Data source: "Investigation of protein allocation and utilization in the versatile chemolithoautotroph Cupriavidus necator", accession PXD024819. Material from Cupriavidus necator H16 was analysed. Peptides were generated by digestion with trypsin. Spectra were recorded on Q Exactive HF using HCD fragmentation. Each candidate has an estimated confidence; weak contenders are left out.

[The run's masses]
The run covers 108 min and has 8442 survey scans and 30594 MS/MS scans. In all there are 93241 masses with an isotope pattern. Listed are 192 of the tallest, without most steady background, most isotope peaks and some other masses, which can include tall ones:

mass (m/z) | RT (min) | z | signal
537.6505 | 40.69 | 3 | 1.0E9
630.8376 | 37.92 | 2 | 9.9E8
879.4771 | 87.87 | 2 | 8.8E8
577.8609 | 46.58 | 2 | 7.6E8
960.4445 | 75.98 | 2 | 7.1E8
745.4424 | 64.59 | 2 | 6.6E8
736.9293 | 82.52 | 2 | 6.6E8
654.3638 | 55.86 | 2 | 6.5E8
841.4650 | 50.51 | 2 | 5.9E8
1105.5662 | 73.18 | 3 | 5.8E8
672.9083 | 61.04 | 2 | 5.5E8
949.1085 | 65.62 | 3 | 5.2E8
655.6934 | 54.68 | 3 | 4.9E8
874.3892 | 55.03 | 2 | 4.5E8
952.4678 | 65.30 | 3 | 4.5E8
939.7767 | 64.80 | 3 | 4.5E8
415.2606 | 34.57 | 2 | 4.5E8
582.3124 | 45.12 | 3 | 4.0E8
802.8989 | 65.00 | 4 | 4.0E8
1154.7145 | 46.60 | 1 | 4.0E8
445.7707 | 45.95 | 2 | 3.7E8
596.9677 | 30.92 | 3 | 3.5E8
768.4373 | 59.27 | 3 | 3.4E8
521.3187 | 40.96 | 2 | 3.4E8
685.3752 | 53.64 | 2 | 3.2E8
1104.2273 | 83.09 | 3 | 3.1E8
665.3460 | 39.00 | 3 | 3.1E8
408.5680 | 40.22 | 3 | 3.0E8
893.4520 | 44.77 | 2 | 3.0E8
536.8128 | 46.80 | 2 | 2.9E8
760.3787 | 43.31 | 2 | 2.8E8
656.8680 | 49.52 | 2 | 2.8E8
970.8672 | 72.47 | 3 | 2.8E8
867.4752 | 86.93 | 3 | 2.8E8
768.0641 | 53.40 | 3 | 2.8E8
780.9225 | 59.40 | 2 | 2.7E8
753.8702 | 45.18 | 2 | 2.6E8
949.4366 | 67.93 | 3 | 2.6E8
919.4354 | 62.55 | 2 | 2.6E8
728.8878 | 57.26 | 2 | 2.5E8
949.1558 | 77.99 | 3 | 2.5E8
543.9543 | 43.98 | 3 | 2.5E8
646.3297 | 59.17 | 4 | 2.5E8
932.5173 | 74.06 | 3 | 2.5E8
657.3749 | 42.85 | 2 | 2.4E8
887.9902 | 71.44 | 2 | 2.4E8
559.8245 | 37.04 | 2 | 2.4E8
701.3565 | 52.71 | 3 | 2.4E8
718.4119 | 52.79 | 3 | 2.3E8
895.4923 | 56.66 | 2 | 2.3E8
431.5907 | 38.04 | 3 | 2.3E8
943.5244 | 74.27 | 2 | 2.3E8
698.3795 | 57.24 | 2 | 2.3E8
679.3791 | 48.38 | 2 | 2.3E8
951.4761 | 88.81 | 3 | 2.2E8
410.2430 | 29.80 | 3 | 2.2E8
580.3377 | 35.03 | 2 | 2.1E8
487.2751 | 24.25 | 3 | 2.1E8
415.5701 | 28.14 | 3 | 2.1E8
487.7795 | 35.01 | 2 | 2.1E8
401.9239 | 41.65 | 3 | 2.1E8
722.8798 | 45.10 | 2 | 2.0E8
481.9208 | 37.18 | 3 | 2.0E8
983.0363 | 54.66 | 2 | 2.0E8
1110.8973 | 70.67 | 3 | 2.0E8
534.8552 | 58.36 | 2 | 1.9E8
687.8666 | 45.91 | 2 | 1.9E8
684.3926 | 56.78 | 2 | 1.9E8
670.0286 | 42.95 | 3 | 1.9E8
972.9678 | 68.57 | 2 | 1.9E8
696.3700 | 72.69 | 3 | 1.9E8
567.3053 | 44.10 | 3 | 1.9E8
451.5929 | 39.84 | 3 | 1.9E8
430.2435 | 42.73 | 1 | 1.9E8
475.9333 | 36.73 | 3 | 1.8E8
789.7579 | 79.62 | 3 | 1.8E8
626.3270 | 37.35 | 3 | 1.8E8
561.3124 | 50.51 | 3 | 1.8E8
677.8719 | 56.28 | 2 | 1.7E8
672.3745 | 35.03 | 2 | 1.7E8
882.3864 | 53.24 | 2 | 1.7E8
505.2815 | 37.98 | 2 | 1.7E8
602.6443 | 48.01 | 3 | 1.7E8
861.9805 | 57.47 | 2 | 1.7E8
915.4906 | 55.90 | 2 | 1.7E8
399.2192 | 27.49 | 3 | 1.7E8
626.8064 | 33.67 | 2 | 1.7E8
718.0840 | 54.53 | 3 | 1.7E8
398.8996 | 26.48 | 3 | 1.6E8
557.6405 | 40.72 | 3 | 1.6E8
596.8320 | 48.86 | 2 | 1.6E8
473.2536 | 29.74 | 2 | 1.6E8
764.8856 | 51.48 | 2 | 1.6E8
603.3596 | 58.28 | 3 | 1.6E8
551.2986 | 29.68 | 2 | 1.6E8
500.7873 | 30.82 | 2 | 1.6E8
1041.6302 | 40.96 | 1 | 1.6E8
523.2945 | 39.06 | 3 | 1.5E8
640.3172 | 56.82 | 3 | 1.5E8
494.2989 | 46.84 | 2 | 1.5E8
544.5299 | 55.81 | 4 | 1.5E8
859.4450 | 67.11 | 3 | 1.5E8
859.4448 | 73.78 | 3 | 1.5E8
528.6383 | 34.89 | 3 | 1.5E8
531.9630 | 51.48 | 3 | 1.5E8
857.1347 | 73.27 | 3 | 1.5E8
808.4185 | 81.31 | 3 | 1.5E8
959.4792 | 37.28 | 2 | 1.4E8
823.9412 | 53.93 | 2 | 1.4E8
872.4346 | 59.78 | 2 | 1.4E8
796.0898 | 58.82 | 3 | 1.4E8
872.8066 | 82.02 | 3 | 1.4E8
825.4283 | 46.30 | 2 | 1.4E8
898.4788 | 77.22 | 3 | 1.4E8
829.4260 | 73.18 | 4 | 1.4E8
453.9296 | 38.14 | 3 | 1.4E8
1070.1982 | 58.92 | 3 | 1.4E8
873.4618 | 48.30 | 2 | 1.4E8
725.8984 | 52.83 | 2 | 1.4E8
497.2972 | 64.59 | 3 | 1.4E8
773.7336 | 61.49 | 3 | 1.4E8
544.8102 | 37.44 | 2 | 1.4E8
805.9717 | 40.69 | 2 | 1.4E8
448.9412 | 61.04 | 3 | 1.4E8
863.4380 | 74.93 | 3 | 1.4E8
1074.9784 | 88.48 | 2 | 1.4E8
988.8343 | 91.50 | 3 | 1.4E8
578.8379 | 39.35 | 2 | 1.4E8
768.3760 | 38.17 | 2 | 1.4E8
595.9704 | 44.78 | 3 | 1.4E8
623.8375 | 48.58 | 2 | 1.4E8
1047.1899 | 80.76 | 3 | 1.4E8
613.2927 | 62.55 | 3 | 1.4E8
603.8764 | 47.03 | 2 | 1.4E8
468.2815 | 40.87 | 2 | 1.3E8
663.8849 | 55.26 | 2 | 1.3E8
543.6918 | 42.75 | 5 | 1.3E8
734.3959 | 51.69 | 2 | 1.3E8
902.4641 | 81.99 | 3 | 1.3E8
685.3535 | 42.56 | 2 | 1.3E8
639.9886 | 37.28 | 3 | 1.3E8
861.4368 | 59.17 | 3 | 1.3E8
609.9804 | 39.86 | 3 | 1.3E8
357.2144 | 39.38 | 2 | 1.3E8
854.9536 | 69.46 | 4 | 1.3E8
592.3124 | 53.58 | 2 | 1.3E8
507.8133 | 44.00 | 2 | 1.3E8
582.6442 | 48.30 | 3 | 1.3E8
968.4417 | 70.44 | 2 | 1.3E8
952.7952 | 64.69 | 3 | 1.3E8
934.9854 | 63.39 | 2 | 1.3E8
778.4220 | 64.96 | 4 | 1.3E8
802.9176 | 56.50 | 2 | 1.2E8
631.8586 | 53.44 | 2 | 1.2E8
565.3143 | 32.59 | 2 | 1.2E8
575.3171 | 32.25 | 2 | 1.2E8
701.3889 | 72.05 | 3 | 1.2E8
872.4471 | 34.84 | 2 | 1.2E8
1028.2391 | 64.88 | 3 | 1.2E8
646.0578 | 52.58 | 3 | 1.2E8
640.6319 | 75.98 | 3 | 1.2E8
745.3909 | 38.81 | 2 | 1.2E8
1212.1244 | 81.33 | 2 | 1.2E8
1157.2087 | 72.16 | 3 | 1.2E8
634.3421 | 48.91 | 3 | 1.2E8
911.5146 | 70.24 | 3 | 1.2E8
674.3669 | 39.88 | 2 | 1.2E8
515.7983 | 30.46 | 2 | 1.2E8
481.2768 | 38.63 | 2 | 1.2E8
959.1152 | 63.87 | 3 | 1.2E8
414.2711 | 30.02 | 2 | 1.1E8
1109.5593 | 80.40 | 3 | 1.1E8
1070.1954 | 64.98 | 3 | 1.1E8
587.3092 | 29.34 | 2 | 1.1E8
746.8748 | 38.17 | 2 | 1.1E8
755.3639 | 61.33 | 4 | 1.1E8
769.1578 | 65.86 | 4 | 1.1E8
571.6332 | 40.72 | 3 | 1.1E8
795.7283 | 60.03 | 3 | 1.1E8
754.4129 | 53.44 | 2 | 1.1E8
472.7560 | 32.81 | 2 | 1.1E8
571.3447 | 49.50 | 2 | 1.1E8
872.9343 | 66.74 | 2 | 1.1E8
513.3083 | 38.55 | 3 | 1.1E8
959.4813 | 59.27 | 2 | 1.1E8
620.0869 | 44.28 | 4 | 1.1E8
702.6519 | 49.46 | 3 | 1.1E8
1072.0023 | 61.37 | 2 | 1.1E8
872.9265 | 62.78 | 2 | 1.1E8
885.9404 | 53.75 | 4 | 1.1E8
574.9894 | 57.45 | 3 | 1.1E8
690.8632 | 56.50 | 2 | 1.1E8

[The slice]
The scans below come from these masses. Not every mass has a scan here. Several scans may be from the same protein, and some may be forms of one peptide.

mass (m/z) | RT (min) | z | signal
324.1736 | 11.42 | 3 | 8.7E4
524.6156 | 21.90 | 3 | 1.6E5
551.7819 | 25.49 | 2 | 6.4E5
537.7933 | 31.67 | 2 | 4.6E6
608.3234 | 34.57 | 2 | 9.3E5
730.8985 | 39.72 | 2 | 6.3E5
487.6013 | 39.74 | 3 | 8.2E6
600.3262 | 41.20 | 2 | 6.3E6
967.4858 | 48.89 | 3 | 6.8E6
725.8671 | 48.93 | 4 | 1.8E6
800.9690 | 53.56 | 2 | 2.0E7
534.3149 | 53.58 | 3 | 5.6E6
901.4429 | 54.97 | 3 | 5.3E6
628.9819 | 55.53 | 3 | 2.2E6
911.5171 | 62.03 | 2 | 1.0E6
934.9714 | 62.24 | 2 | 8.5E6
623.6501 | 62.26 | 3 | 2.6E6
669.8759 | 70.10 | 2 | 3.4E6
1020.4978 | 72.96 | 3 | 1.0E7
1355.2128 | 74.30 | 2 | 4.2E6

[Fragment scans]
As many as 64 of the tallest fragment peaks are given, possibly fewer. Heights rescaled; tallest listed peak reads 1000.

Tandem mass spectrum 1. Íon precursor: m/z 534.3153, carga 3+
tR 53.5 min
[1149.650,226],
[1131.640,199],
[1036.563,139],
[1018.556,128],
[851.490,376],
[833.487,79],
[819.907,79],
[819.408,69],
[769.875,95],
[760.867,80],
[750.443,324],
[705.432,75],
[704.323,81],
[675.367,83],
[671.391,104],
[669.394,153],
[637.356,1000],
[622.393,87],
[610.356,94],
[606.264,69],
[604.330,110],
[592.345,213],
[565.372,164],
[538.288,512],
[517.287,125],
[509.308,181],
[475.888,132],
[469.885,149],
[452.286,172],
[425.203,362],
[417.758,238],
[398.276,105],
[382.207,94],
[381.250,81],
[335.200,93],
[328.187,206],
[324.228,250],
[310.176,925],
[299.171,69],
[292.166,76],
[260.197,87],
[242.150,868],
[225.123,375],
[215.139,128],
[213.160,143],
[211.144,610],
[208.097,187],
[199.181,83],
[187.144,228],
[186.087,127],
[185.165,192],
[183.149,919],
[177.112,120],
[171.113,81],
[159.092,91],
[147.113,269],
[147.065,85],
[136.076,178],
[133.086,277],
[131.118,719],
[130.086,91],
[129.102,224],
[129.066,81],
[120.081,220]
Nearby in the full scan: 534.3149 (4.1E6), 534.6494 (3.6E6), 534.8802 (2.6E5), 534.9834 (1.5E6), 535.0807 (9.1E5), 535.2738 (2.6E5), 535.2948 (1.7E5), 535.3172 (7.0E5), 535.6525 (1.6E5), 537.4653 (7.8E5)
Interpretation: LQPILGQTIVIDYK - 99%
Protein: Probable extra-cytoplasmic solute receptor (H16_B0766, Q0K361)
Marked peaks:
y1-H2O 129.10
y1-NH3 130.09
imm. Y 136.08
y1 147.11
internal LG 171.11
internal PI-CO 183.15
internal IV-CO 185.17
internal GQ 186.09
internal TI-CO 187.14
internal PI 211.14
internal IV 213.16
internal TI 215.14
b2-NH3 225.12
b2 242.15
y2-H2O 292.17
internal LGQ 299.17
y2 310.18
internal PIL 324.23
internal VID 328.19
internal PILG 381.25
y3 425.20
b4 452.29
internal PILGQ 509.31
y4 538.29
b5 565.37
internal PILGQT 610.36
b6 622.39
y5 637.36
y12-H2O^2 671.39
b8-H2O 833.49
y9-H2O 1018.56
y9 1036.56
y10-H2O 1131.64
y10 1149.65

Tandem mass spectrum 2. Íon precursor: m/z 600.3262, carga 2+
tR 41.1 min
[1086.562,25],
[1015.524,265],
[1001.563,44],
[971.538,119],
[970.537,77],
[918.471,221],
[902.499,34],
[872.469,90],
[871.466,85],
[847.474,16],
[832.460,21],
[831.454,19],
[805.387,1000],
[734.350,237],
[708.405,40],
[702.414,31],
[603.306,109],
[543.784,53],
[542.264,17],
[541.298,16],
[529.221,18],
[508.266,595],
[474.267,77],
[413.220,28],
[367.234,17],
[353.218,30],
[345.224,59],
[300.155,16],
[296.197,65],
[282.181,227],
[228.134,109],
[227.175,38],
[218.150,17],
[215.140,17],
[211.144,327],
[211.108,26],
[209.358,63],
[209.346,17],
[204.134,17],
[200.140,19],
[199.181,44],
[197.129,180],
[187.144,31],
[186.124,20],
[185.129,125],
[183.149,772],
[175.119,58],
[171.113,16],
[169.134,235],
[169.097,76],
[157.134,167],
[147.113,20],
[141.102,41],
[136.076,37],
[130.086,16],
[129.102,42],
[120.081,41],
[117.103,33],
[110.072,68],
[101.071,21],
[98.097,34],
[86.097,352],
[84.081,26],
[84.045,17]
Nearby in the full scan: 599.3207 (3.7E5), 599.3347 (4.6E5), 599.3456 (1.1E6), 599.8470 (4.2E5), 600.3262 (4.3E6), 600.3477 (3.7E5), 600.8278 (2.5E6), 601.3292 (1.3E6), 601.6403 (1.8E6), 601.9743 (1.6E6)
Interpretation: IAPIAMEEGLR - 99%
Protein: Elongation factor Tu (tuf1, Q0K5Z9)
Marked peaks:
imm. E-H2O 84.05
imm. L/I 86.10
internal AP-CO 141.10
a2 157.13
internal AP 169.10
internal GL 171.11
y1 175.12
internal PI-CO 183.15
b2 185.13
internal PI 211.14
b3 282.18
internal EGL 300.16
y3 345.22
internal APIA 353.22
internal PIAM 413.22
y4 474.27
y9^2 508.27
internal PIAME 542.26
y10^2 543.78
y5 603.31
y6 734.35
y7 805.39
y8 918.47
y9 1015.52
y10 1086.56

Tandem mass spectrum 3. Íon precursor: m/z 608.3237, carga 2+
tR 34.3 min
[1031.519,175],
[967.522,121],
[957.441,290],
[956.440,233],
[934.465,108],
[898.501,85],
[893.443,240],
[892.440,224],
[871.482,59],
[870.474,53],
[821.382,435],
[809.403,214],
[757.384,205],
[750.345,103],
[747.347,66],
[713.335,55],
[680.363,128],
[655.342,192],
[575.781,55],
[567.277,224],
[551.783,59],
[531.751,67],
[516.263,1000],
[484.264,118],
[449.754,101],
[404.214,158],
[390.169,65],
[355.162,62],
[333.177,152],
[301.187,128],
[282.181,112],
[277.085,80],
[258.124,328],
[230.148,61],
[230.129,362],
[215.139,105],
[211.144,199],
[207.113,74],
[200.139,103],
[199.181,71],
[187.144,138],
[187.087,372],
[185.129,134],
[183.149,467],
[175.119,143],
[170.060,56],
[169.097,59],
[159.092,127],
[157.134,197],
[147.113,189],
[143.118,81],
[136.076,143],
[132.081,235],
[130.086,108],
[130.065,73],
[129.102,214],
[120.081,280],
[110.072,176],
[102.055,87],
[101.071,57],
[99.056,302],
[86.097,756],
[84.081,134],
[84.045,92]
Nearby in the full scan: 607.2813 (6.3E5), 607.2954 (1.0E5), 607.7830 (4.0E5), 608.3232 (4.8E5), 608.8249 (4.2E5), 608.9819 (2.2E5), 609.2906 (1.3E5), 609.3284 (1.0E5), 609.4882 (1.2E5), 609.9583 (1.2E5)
Relative to scan 2, this peptide measures about 16.00 Da heavier. Shared peaks include scan 2's b2, b3 and y1. Moved by the same mass, divided by the ion's charge: scan 2's y6 to 750.35, y7 to 821.38, y8 to 934.47, y9 to 1031.52, y9^2 to 516.26.
Interpretation: IAPIAM(ox)EEGLR - 99%
Protein: Elongation factor Tu (tuf1, Q0K5Z9)
Marked peaks:
imm. E-H2O 84.05
imm. L/I 86.10
imm. E 102.06
a2 157.13
y1 175.12
b2 185.13
b3 282.18
y9-CH4SO^2 484.26
y9^2 516.26
y10^2 551.78
y6 750.35
y7-CH4SO 757.38
y7 821.38
y8-CH4SO 870.47
y8 934.47
y9-CH4SO 967.52
y9 1031.52

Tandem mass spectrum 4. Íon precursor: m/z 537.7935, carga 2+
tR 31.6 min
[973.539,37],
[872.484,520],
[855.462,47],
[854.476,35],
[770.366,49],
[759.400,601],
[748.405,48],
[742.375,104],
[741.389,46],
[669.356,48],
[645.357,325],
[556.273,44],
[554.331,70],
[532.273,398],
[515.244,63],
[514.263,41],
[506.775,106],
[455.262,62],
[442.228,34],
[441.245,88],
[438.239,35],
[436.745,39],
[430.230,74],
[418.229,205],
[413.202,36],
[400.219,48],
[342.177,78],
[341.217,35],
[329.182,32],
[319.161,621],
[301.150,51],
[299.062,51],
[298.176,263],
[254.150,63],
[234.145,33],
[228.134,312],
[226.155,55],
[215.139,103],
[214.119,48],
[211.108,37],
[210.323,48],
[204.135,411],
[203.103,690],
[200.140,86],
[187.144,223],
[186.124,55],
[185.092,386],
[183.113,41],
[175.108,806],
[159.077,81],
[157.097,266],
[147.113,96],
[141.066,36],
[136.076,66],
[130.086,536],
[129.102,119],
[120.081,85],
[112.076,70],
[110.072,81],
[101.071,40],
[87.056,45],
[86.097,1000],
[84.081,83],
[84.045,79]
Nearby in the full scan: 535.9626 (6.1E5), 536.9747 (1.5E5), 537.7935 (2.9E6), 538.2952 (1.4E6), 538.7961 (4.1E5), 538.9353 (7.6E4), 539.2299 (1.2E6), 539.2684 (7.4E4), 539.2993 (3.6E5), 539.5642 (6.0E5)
Interpretation: TTLNINVN(deam)GK - 99%
Protein: (2Fe-2S)-binding protein (coxS2, Q0KDS3)
Marked peaks:
imm. K-NH3 84.08
imm. L/I 86.10
imm. N 87.06
y1-H2O 129.10
y1-NH3 130.09
y1 147.11
a2 175.11
b2-H2O 185.09
y2-H2O 186.12
internal TL-CO 187.14
internal LN-CO 200.14
b2 203.10
y2 204.14
internal NV 214.12
internal TL 215.14
internal LN 228.13
b3-H2O 298.18
y3-H2O 301.15
y3 319.16
internal TLN 329.18
internal LNI 341.22
internal NIN 342.18
y4-H2O 400.22
b4-NH3 413.20
y4 418.23
b4 430.23
y8^2 436.75
internal NINV 441.25
internal INVN(deam) 442.23
internal LNIN 455.26
y5-NH3 515.24
y5 532.27
y6 645.36
y7-NH3 742.38
y7 759.40
y8-NH3 855.46
y8 872.48
y9 973.54

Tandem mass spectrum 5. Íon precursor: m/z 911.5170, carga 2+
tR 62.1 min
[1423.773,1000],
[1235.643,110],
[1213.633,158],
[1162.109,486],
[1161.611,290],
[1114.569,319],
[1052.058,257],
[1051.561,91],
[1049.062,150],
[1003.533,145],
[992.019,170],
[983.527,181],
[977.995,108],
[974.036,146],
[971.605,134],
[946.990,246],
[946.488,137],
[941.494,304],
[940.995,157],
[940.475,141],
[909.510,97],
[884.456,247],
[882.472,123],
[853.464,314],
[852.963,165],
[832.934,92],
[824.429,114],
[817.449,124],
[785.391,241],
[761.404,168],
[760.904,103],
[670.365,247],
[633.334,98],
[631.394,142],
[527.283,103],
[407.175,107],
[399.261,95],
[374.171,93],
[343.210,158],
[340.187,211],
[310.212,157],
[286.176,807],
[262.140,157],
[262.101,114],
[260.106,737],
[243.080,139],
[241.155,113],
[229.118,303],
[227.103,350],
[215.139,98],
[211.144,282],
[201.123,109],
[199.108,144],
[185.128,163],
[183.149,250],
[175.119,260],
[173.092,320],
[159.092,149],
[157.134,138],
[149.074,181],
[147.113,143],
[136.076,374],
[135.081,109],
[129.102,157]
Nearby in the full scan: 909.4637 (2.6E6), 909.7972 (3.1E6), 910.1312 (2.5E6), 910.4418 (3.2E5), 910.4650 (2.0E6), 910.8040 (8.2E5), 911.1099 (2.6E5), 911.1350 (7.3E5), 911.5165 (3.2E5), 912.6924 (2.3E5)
Interpretation: TALIPLVMVVN(deam)NNVPAR - 95%
Protein: Probable extra-cytoplasmic solute receptor (H16_B0766, Q0K361)
Marked peaks:
b2 173.09
y1 175.12
b3 286.18
internal PLV 310.21
y3 343.21
b4 399.26
y6 670.37
y7 785.39
y8 884.46
y9 983.53
y10 1114.57
y11 1213.63
y13 1423.77

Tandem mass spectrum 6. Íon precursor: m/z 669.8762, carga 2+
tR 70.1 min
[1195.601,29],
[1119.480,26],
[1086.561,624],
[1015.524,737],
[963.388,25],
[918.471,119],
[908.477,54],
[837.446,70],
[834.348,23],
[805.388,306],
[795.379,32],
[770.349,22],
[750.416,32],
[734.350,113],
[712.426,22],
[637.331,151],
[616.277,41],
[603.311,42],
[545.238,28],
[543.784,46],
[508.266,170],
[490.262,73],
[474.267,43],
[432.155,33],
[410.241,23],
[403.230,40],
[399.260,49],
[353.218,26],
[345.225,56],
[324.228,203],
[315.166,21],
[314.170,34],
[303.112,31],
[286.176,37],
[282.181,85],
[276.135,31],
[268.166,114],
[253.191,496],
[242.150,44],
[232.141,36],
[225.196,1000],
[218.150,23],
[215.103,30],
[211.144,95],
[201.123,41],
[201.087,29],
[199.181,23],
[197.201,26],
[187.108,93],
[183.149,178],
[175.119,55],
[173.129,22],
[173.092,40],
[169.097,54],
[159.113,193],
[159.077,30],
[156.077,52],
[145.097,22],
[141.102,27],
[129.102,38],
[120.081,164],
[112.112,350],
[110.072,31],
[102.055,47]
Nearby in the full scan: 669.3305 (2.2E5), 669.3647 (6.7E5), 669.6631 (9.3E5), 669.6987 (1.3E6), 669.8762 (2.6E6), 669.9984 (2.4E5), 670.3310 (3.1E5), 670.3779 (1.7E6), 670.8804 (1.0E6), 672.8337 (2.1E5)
Compared with scan 2, the neutral mass is about 139.10 Da heavier. Shared peaks include scan 2's y5, y6, y7, y8, y9, y9^2, y10 and y10^2. Moved by the same mass: scan 2's b2 to 324.23 (b3 here).
Interpretation: (+26)-LIAPIAMEEGLR - 70%
Protein: Elongation factor Tu (tuf1, Q0K5Z9), if the peptide is right
Marked peaks:
imm. E 102.06
a1 112.11
internal AP-CO 141.10
internal AP 169.10
y1 175.12
internal PI-CO 183.15
internal PI 211.14
a2 225.20
b2 253.19
internal IAP 282.18
b3 324.23
y3 345.23
internal APIA 353.22
y4 474.27
y9^2 508.27
y10^2 543.78
y5 603.31
y6 734.35
y7 805.39
y8 918.47
y9 1015.52
y10 1086.56

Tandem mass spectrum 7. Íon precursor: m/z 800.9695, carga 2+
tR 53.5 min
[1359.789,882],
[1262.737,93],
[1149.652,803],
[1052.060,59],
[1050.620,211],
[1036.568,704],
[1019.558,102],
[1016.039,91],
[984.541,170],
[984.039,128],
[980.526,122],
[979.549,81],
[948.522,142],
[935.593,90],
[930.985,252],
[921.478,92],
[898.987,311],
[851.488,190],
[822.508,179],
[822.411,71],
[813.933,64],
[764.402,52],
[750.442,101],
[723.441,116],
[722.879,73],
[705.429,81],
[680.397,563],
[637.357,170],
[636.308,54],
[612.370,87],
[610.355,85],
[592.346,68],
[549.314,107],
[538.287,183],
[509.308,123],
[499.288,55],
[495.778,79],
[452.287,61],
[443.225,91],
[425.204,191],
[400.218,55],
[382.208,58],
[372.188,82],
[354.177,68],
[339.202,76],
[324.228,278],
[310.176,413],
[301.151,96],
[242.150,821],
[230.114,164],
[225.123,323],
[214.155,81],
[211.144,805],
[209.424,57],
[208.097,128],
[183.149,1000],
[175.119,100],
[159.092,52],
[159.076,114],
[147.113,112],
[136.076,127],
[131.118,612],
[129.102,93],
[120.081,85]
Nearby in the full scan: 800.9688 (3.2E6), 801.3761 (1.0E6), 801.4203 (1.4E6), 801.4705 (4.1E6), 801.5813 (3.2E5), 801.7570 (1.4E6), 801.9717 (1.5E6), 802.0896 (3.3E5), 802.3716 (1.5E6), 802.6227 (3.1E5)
Same neutral mass as scan 1, in a different charge state and at about the same time. Recurring here: that scan's b4, y1, y2, y3, y4, y5, y9 and y10.
Interpretation: LQPILGQTIVIDYK - 99%
Protein: Probable extra-cytoplasmic solute receptor (H16_B0766, Q0K361)
Marked peaks:
y1-H2O 129.10
imm. Y 136.08
y1 147.11
internal PI-CO 183.15
internal PI 211.14
a2 214.16
b2-NH3 225.12
b2 242.15
y2 310.18
internal PIL 324.23
b3 339.20
internal LGQT 400.22
y3 425.20
b4 452.29
internal PILGQ 509.31
y4 538.29
internal PILGQT 610.36
y5 637.36
y12^2 680.40
y8 979.55
y9 1036.57
y10 1149.65
y11 1262.74
y12 1359.79
Another precursor seems to contribute: TGAAAAVGLVM(ox)PELDGRLDGFAVR (3+, m/z 801.42): b2 159.08, y1 175.12, b3 230.11, b4 301.15, b5 372.19, b6 443.23, y5 549.31

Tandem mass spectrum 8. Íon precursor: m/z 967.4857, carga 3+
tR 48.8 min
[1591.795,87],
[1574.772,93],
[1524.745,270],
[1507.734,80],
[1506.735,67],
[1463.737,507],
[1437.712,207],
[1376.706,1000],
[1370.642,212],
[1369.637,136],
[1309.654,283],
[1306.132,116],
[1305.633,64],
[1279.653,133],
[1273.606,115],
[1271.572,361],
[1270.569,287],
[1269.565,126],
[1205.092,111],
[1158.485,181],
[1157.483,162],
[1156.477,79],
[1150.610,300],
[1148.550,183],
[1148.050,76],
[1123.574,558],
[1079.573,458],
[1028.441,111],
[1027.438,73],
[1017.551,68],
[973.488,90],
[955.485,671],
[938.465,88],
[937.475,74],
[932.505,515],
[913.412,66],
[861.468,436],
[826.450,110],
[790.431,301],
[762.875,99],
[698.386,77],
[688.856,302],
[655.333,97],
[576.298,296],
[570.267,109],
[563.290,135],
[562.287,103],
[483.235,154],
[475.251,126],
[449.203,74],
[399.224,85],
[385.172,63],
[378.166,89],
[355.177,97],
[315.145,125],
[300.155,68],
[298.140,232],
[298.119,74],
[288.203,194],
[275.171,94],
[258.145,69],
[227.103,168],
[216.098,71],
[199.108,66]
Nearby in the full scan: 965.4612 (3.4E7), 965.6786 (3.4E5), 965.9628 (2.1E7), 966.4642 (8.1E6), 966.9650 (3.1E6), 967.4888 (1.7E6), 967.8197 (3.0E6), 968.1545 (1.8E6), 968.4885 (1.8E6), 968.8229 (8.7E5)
Interpretation: AKLEQQGAEPAWQSPEAFAATITAEQK - 99%
Protein: Probable extra-cytoplasmic solute receptor (H16_B0766, Q0K361)
Marked peaks:
internal EP-CO 199.11
internal QS 216.10
internal EP 227.10
y2-NH3 258.15
y2 275.17
internal AEP 298.14
internal WQ 315.15
internal PAW 355.18
internal SPEA 385.17
y4 475.25
internal PAWQ 483.24
b11^2 562.29
internal PAWQS 570.27
y5 576.30
b12^2 655.33
y13^2 688.86
b6 698.39
b14^2 762.88
y7 790.43
b8 826.45
y8 861.47
y9 932.51
b9-H2O 937.48
b9-NH3 938.47
b9 955.49
y18^2 973.49
y10 1079.57
b11 1123.57
y11 1150.61
b23-NH3^2 1205.09
y12 1279.65
b12 1309.65
y13 1376.71
b13 1437.71
y14 1463.74
b14-H2O 1506.74
b14-H2O 13C 1507.73
b14 1524.75
y15-NH3 1574.77
y15 1591.80

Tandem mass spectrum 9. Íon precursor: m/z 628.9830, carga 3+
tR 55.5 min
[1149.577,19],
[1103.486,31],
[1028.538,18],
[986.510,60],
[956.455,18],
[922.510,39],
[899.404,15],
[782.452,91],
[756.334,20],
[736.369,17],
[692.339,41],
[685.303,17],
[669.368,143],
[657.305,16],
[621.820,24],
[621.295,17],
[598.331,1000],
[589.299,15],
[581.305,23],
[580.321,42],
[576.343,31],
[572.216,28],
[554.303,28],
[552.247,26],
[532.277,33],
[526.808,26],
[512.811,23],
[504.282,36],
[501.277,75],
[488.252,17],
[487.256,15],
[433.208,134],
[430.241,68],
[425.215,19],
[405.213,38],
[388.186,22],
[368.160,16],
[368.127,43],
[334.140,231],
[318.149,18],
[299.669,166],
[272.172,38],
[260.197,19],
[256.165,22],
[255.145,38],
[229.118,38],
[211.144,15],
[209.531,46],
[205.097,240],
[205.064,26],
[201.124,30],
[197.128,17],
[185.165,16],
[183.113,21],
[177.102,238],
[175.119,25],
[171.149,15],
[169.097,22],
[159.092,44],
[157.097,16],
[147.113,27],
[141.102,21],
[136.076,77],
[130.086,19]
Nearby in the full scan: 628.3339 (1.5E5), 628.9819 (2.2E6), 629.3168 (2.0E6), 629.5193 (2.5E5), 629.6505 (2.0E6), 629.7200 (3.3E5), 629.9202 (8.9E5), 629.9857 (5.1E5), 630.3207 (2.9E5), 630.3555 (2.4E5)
Interpretation: GFEVVGFYGM(ox)LAPAGTPR - 99%
Protein: Probable extra-cytoplasmic solute receptor (H16_B0766, Q0K361)
Marked peaks:
imm. Y 136.08
internal AP-CO 141.10
internal VG 157.10
internal AP 169.10
y1 175.12
a2 177.10
internal EV-CO 201.12
internal GM(ox) 205.06
b2 205.10
internal EV 229.12
y2-NH3 255.15
internal VVG 256.17
y2 272.17
y6^2 299.67
internal GM(ox)L 318.15
b3 334.14
internal YGM(ox) 368.13
internal GFY 368.16
a4 405.21
y4 430.24
b4 433.21
y5 501.28
a5 504.28
b5 532.28
y6-H2O 580.32
y6-NH3 581.31
b6 589.30
y6 598.33
y7 669.37
b7 736.37
y8 782.45
y10-CH4SO 922.51
b9 956.46
y10 986.51
b10 1103.49
y11 1149.58

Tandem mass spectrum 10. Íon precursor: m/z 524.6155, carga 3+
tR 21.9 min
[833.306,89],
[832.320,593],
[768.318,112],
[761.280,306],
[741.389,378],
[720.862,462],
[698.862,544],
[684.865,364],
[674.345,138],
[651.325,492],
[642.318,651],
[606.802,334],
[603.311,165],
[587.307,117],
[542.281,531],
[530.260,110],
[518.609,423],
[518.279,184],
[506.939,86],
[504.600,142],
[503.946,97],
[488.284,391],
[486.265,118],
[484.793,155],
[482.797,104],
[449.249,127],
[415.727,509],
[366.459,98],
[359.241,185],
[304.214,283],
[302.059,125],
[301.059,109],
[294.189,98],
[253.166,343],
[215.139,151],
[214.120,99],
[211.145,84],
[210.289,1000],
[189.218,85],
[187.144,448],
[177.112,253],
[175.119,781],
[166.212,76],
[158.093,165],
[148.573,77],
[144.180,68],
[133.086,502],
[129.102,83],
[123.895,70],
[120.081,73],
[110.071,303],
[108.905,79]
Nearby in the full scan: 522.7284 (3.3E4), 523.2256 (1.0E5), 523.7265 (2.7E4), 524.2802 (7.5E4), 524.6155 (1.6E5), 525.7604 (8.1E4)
Interpretation: unidentified

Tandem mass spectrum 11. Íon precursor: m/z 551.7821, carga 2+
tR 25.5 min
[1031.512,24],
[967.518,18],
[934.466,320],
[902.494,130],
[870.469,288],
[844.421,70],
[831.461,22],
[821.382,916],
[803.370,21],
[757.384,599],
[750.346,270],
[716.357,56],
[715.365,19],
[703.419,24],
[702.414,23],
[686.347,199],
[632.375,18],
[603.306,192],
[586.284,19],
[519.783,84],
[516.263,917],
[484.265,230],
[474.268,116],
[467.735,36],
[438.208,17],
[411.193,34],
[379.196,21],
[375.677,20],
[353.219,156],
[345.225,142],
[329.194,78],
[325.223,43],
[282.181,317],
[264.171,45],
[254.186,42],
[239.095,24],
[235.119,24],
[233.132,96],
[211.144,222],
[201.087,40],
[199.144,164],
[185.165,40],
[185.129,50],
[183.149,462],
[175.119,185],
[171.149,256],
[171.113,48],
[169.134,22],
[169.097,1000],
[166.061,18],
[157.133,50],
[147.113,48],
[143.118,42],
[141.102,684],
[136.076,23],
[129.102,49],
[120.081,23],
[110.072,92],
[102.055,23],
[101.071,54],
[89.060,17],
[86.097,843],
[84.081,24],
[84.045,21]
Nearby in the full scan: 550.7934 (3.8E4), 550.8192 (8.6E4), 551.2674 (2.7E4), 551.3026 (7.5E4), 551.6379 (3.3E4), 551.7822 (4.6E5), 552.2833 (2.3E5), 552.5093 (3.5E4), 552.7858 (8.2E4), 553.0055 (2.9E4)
Relative to scan 3, this peptide measures about 113.08 Da lighter. Shared peaks include that scan's y1, y6, y7, y8, y9 and y9^2. Moved by the same mass: scan 3's b3 to 169.10 (b2 here).
Interpretation: APIAM(ox)EEGLR - 99%
Protein: Elongation factor Tu (tuf1, Q0K5Z9)
Marked peaks:
imm. E-H2O 84.05
imm. L/I 86.10
imm. E 102.06
a2 141.10
internal GL-CO 143.12
internal IA-CO 157.13
b2 169.10
internal GL 171.11
y1 175.12
internal PI-CO 183.15
internal IA 185.13
internal PI 211.14
a3 254.19
b3-H2O 264.17
b3 282.18
a4 325.22
y3 345.23
b4 353.22
y6^2 375.68
y7-CH4SO^2 379.20
y7^2 411.19
y8^2 467.74
y4 474.27
y9-CH4SO^2 484.27
y9^2 516.26
precursor-CH4SO^2 519.78
y5-NH3 586.28
y5 603.31
y6-CH4SO 686.35
y6 750.35
y7-CH4SO 757.38
y7-H2O 803.37
y7 821.38
y8-CH4SO 870.47
y8 934.47
y9-CH4SO 967.52
y9 1031.51

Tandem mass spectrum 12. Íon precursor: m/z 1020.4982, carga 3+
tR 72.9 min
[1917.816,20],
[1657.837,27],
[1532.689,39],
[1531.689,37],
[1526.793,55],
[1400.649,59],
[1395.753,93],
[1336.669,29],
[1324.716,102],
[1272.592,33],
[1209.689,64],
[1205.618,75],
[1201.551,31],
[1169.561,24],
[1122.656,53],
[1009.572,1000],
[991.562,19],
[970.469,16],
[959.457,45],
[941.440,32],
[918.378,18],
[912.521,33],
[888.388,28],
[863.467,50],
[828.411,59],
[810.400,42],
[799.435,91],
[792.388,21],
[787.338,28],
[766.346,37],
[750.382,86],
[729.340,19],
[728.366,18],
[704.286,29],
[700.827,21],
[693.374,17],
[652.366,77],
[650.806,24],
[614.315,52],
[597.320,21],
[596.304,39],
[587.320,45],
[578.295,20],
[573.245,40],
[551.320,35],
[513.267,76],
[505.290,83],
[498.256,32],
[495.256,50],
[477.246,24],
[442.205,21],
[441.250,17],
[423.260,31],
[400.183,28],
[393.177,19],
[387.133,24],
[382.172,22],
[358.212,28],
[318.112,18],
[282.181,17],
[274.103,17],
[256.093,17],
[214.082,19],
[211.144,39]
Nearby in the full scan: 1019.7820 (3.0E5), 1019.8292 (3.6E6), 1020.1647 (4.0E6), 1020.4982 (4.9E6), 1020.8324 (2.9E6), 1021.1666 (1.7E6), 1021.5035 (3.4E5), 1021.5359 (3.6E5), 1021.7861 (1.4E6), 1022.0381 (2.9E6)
Interpretation: GSSPALTDVMGGQAQMMADSIPLFTQYIK via the M+2 peak - 99%
Protein: Probable extra-cytoplasmic solute receptor (H16_B0766, Q0K361)
Marked peaks:
internal IP 211.14
b3-H2O 214.08
internal ADS-H2O 256.09
internal ADS 274.10
internal PAL 282.18
internal MAD 318.11
internal PLF 358.21
b5-H2O 382.17
internal TQY 393.18
b5 400.18
y3 423.26
b6-H2O 495.26
internal PALTD 498.26
y8^2 505.29
b6 513.27
y4 551.32
internal PLFTQ 587.32
b7-H2O 596.30
internal PALTDV 597.32
b7 614.32
y5 652.37
b8 729.34
internal PLFTQY 750.38
y6 799.44
b9-H2O 810.40
b9 828.41
y7 912.52
b10-H2O 941.44
b10 959.46
y8-H2O 991.56
y8 1009.57
y9 1122.66
b13 1201.55
y10 1209.69
b14 1272.59
y11 1324.72
y12 1395.75
b15 1400.65
y13 1526.79
b16 1531.69
b16 13C 1532.69
y14 1657.84
b20-H2O 1917.82

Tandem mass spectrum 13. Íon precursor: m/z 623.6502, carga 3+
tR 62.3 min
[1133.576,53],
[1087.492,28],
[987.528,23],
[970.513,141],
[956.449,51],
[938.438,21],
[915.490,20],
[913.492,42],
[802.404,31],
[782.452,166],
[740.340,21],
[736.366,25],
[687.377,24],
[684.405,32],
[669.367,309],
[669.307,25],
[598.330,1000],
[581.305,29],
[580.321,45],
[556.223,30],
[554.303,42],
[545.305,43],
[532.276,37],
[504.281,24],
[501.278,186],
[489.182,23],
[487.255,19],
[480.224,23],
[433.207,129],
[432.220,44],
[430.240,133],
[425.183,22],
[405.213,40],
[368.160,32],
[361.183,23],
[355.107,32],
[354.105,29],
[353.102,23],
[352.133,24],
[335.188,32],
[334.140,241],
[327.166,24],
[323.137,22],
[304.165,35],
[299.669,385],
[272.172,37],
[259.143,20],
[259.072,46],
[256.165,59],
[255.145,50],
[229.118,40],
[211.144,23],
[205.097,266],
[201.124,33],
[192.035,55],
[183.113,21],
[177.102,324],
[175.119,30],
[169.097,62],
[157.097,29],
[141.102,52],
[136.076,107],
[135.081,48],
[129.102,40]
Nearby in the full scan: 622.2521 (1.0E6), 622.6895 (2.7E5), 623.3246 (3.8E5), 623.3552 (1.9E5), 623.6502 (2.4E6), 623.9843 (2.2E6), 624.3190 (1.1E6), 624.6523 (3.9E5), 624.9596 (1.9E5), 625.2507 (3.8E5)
Relative to scan 9, this peptide measures about 16.00 Da lighter. Shared peaks include scan 9's y1, y2, y4, y5, y6, y6^2, y7 and y8. Shifted by that mass: scan 9's b10 to 1087.49, y10 to 970.51, y11 to 1133.58.
Interpretation: GFEVVGFYGMLAPAGTPR - 99%
Protein: Probable extra-cytoplasmic solute receptor (H16_B0766, Q0K361)
Marked peaks:
internal VG-CO 129.10
imm. Y 136.08
internal AP-CO 141.10
internal VG 157.10
internal AP 169.10
y1 175.12
a2 177.10
internal EV-CO 201.12
b2 205.10
internal EV 229.12
y2-NH3 255.15
internal VVG 256.17
y2 272.17
y6^2 299.67
internal VGF 304.17
internal PAGT 327.17
b3 334.14
y7^2 335.19
internal YGM 352.13
internal GFY 368.16
a4 405.21
internal GFYG 425.18
y4 430.24
b4 433.21
y5 501.28
a5 504.28
b5 532.28
y6-H2O 580.32
y6-NH3 581.31
y6 598.33
y7 669.37
b7 736.37
y8 782.45
y9 913.49
b9-H2O 938.44
b9 956.45
y10 970.51
b10 1087.49
y11 1133.58

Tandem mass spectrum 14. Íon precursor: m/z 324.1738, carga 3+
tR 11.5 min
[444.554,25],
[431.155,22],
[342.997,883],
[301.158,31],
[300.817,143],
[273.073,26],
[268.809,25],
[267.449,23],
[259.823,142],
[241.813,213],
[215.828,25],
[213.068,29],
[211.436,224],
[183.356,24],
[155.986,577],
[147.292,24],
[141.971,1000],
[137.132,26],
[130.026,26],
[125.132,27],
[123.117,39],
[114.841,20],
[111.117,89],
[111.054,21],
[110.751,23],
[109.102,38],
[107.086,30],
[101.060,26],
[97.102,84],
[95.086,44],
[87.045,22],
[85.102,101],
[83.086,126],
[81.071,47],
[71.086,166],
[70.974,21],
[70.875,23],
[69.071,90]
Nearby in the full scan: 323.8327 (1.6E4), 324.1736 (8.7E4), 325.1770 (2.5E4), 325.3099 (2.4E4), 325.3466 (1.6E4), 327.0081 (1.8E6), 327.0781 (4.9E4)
Interpretation: no peptide assigned

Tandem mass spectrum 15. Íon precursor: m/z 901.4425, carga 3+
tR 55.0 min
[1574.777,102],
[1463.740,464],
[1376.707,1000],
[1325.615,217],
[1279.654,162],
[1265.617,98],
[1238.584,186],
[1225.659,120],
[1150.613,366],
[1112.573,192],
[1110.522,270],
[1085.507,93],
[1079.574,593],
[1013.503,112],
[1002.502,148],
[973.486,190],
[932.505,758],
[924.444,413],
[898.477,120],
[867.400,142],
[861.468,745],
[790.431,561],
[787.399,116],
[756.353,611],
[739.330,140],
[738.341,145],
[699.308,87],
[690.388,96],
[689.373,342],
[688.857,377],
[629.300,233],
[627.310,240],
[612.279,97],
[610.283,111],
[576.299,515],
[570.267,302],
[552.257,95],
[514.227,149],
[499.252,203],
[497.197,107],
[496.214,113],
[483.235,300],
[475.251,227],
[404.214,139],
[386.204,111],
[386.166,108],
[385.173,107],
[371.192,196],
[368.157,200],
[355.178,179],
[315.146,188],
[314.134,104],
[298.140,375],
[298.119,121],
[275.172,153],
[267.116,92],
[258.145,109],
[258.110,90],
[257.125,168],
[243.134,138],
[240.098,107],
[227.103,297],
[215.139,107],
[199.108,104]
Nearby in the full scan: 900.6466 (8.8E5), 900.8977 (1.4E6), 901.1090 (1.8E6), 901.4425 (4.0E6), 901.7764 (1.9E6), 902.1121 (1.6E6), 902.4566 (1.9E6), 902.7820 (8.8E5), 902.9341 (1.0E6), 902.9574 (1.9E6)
Interpretation: LEQQGAEPAWQSPEAFAATITAEQK via the M+1 peak - 99%
Protein: Probable extra-cytoplasmic solute receptor (H16_B0766, Q0K361)
Marked peaks:
internal EP-CO 199.11
a2 215.14
internal EP 227.10
internal EQ-H2O 240.10
b2 243.13
internal QQ 257.13
internal EQ 258.11
y2-NH3 258.15
y2 275.17
internal AEP 298.14
internal SPE 314.13
internal WQ 315.15
internal PAW 355.18
internal EQQ-H2O 368.16
b3 371.19
internal SPEA 385.17
internal EQQ 386.17
y3-H2O 386.20
y3 404.21
y4 475.25
internal PAWQ 483.24
b4 499.25
internal PAWQS 570.27
y5 576.30
b6-NH3 610.28
b6 627.31
y13^2 688.86
b7-H2O 738.34
b7-NH3 739.33
b7 756.35
y15-H2O^2 787.40
y7 790.43
y8 861.47
b9 924.44
y9 932.51
y18^2 973.49
y10 1079.57
b10 1110.52
y11 1150.61
b11 1238.58
y12 1279.65
b12 1325.62
y13 1376.71
y14 1463.74
y15-NH3 1574.78

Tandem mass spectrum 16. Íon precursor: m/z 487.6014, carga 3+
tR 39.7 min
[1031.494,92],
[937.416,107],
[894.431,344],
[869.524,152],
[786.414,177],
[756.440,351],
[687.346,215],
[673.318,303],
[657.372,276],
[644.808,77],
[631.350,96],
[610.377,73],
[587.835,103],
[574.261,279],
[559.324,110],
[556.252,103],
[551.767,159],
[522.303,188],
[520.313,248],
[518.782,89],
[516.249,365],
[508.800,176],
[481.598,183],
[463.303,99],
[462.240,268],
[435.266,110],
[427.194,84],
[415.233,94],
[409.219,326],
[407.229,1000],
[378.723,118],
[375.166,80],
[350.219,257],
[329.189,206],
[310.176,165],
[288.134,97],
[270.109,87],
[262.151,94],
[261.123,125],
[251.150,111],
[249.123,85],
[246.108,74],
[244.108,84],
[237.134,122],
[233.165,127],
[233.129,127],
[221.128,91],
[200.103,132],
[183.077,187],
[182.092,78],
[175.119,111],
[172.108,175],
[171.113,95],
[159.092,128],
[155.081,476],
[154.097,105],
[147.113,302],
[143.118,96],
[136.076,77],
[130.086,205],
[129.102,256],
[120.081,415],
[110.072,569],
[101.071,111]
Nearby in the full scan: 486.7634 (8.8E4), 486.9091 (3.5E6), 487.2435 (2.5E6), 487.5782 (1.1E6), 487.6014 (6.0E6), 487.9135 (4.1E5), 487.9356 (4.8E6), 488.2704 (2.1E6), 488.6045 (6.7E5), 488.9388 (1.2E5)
Interpretation: QASGTFIVHIPYK - 99%
Protein: Probable extra-cytoplasmic solute receptor (H16_B0766, Q0K361)
Marked peaks:
a1 101.07
imm. H 110.07
imm. F 120.08
y1-H2O 129.10
y1-NH3 130.09
imm. Y 136.08
y1 147.11
a2 172.11
b2-H2O 182.09
b2-NH3 183.08
b2 200.10
internal TF-CO 221.13
internal PY-CO 233.13
internal VH 237.13
internal SGT 246.11
internal TF 249.12
internal HI 251.15
internal PY 261.12
b3-NH3 270.11
y2 310.18
y5^2 329.19
internal IVH 350.22
y6^2 378.72
y3 407.23
b5-H2O 427.19
y7^2 435.27
b9-H2O^2 462.24
internal IVHI 463.30
precursor-H2O^3 481.60
y8^2 508.80
b10-H2O^2 518.78
y4 520.31
y9^2 559.32
b6-H2O 574.26
y10^2 587.84
y11^2 631.35
y5 657.37
b7-H2O 687.35
y6 756.44
b8-H2O 786.41
y7 869.52
Another precursor seems to contribute: LGWAHGDAEIFSR (3+, m/z 486.91): b2 171.11, y1 175.12, y2 262.15, y3 409.22, y4 522.30, y8 894.43, b9 937.42, y9 1031.49

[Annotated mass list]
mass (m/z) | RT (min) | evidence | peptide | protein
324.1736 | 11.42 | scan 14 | unknown | -
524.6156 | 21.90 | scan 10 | unknown | -
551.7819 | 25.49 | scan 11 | APIAM(ox)EEGLR | tuf1
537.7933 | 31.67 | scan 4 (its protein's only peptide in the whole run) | TTLNINVN(deam)GK | coxS2 (rests on one peptide)
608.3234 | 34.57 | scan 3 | IAPIAM(ox)EEGLR | tuf1
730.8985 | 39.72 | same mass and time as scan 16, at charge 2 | QASGTFIVHIPYK | Probable extra-cytoplasmic solute receptor (Q0K361)
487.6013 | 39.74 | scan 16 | QASGTFIVHIPYK | Probable extra-cytoplasmic solute receptor (Q0K361)
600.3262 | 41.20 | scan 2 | IAPIAMEEGLR | tuf1
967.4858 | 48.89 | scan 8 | AKLEQQGAEPAWQSPEAFAATITAEQK | Probable extra-cytoplasmic solute receptor (Q0K361)
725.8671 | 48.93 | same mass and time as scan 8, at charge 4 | AKLEQQGAEPAWQSPEAFAATITAEQK | Probable extra-cytoplasmic solute receptor (Q0K361)
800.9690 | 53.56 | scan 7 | LQPILGQTIVIDYK | Probable extra-cytoplasmic solute receptor (Q0K361)
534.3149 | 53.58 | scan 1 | LQPILGQTIVIDYK | Probable extra-cytoplasmic solute receptor (Q0K361)
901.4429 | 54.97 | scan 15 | LEQQGAEPAWQSPEAFAATITAEQK via the M+1 peak | Probable extra-cytoplasmic solute receptor (Q0K361)
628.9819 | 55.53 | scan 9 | GFEVVGFYGM(ox)LAPAGTPR | Probable extra-cytoplasmic solute receptor (Q0K361)
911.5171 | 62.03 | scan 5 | TALIPLVMVVN(deam)NNVPAR | Probable extra-cytoplasmic solute receptor (Q0K361)
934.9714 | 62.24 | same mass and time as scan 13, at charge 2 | GFEVVGFYGMLAPAGTPR | Probable extra-cytoplasmic solute receptor (Q0K361)
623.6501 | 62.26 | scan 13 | GFEVVGFYGMLAPAGTPR | Probable extra-cytoplasmic solute receptor (Q0K361)
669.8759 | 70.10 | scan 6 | (+26)-LIAPIAMEEGLR (uncertain) | tuf1, if the peptide is right
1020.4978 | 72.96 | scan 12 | GSSPALTDVMGGQAQMMADSIPLFTQYIK via the M+2 peak | Probable extra-cytoplasmic solute receptor (Q0K361)
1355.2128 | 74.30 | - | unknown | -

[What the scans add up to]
- Scans 1, 5, 7, 8, 9, 12, 13, 15 and 16: 7 peptides of Probable extra-cytoplasmic solute receptor (H16_B0766, Q0K361). These scans cover residues 66-79, 133-149, 185-226, 257-274 and 295-321 of its 335 residues.
- Scans 2, 3 and 11: 2 peptides of Elongation factor Tu (tuf1, Q0K5Z9). These scans cover residues 366-376 of its 396 residues. Scan 6 may belong here too.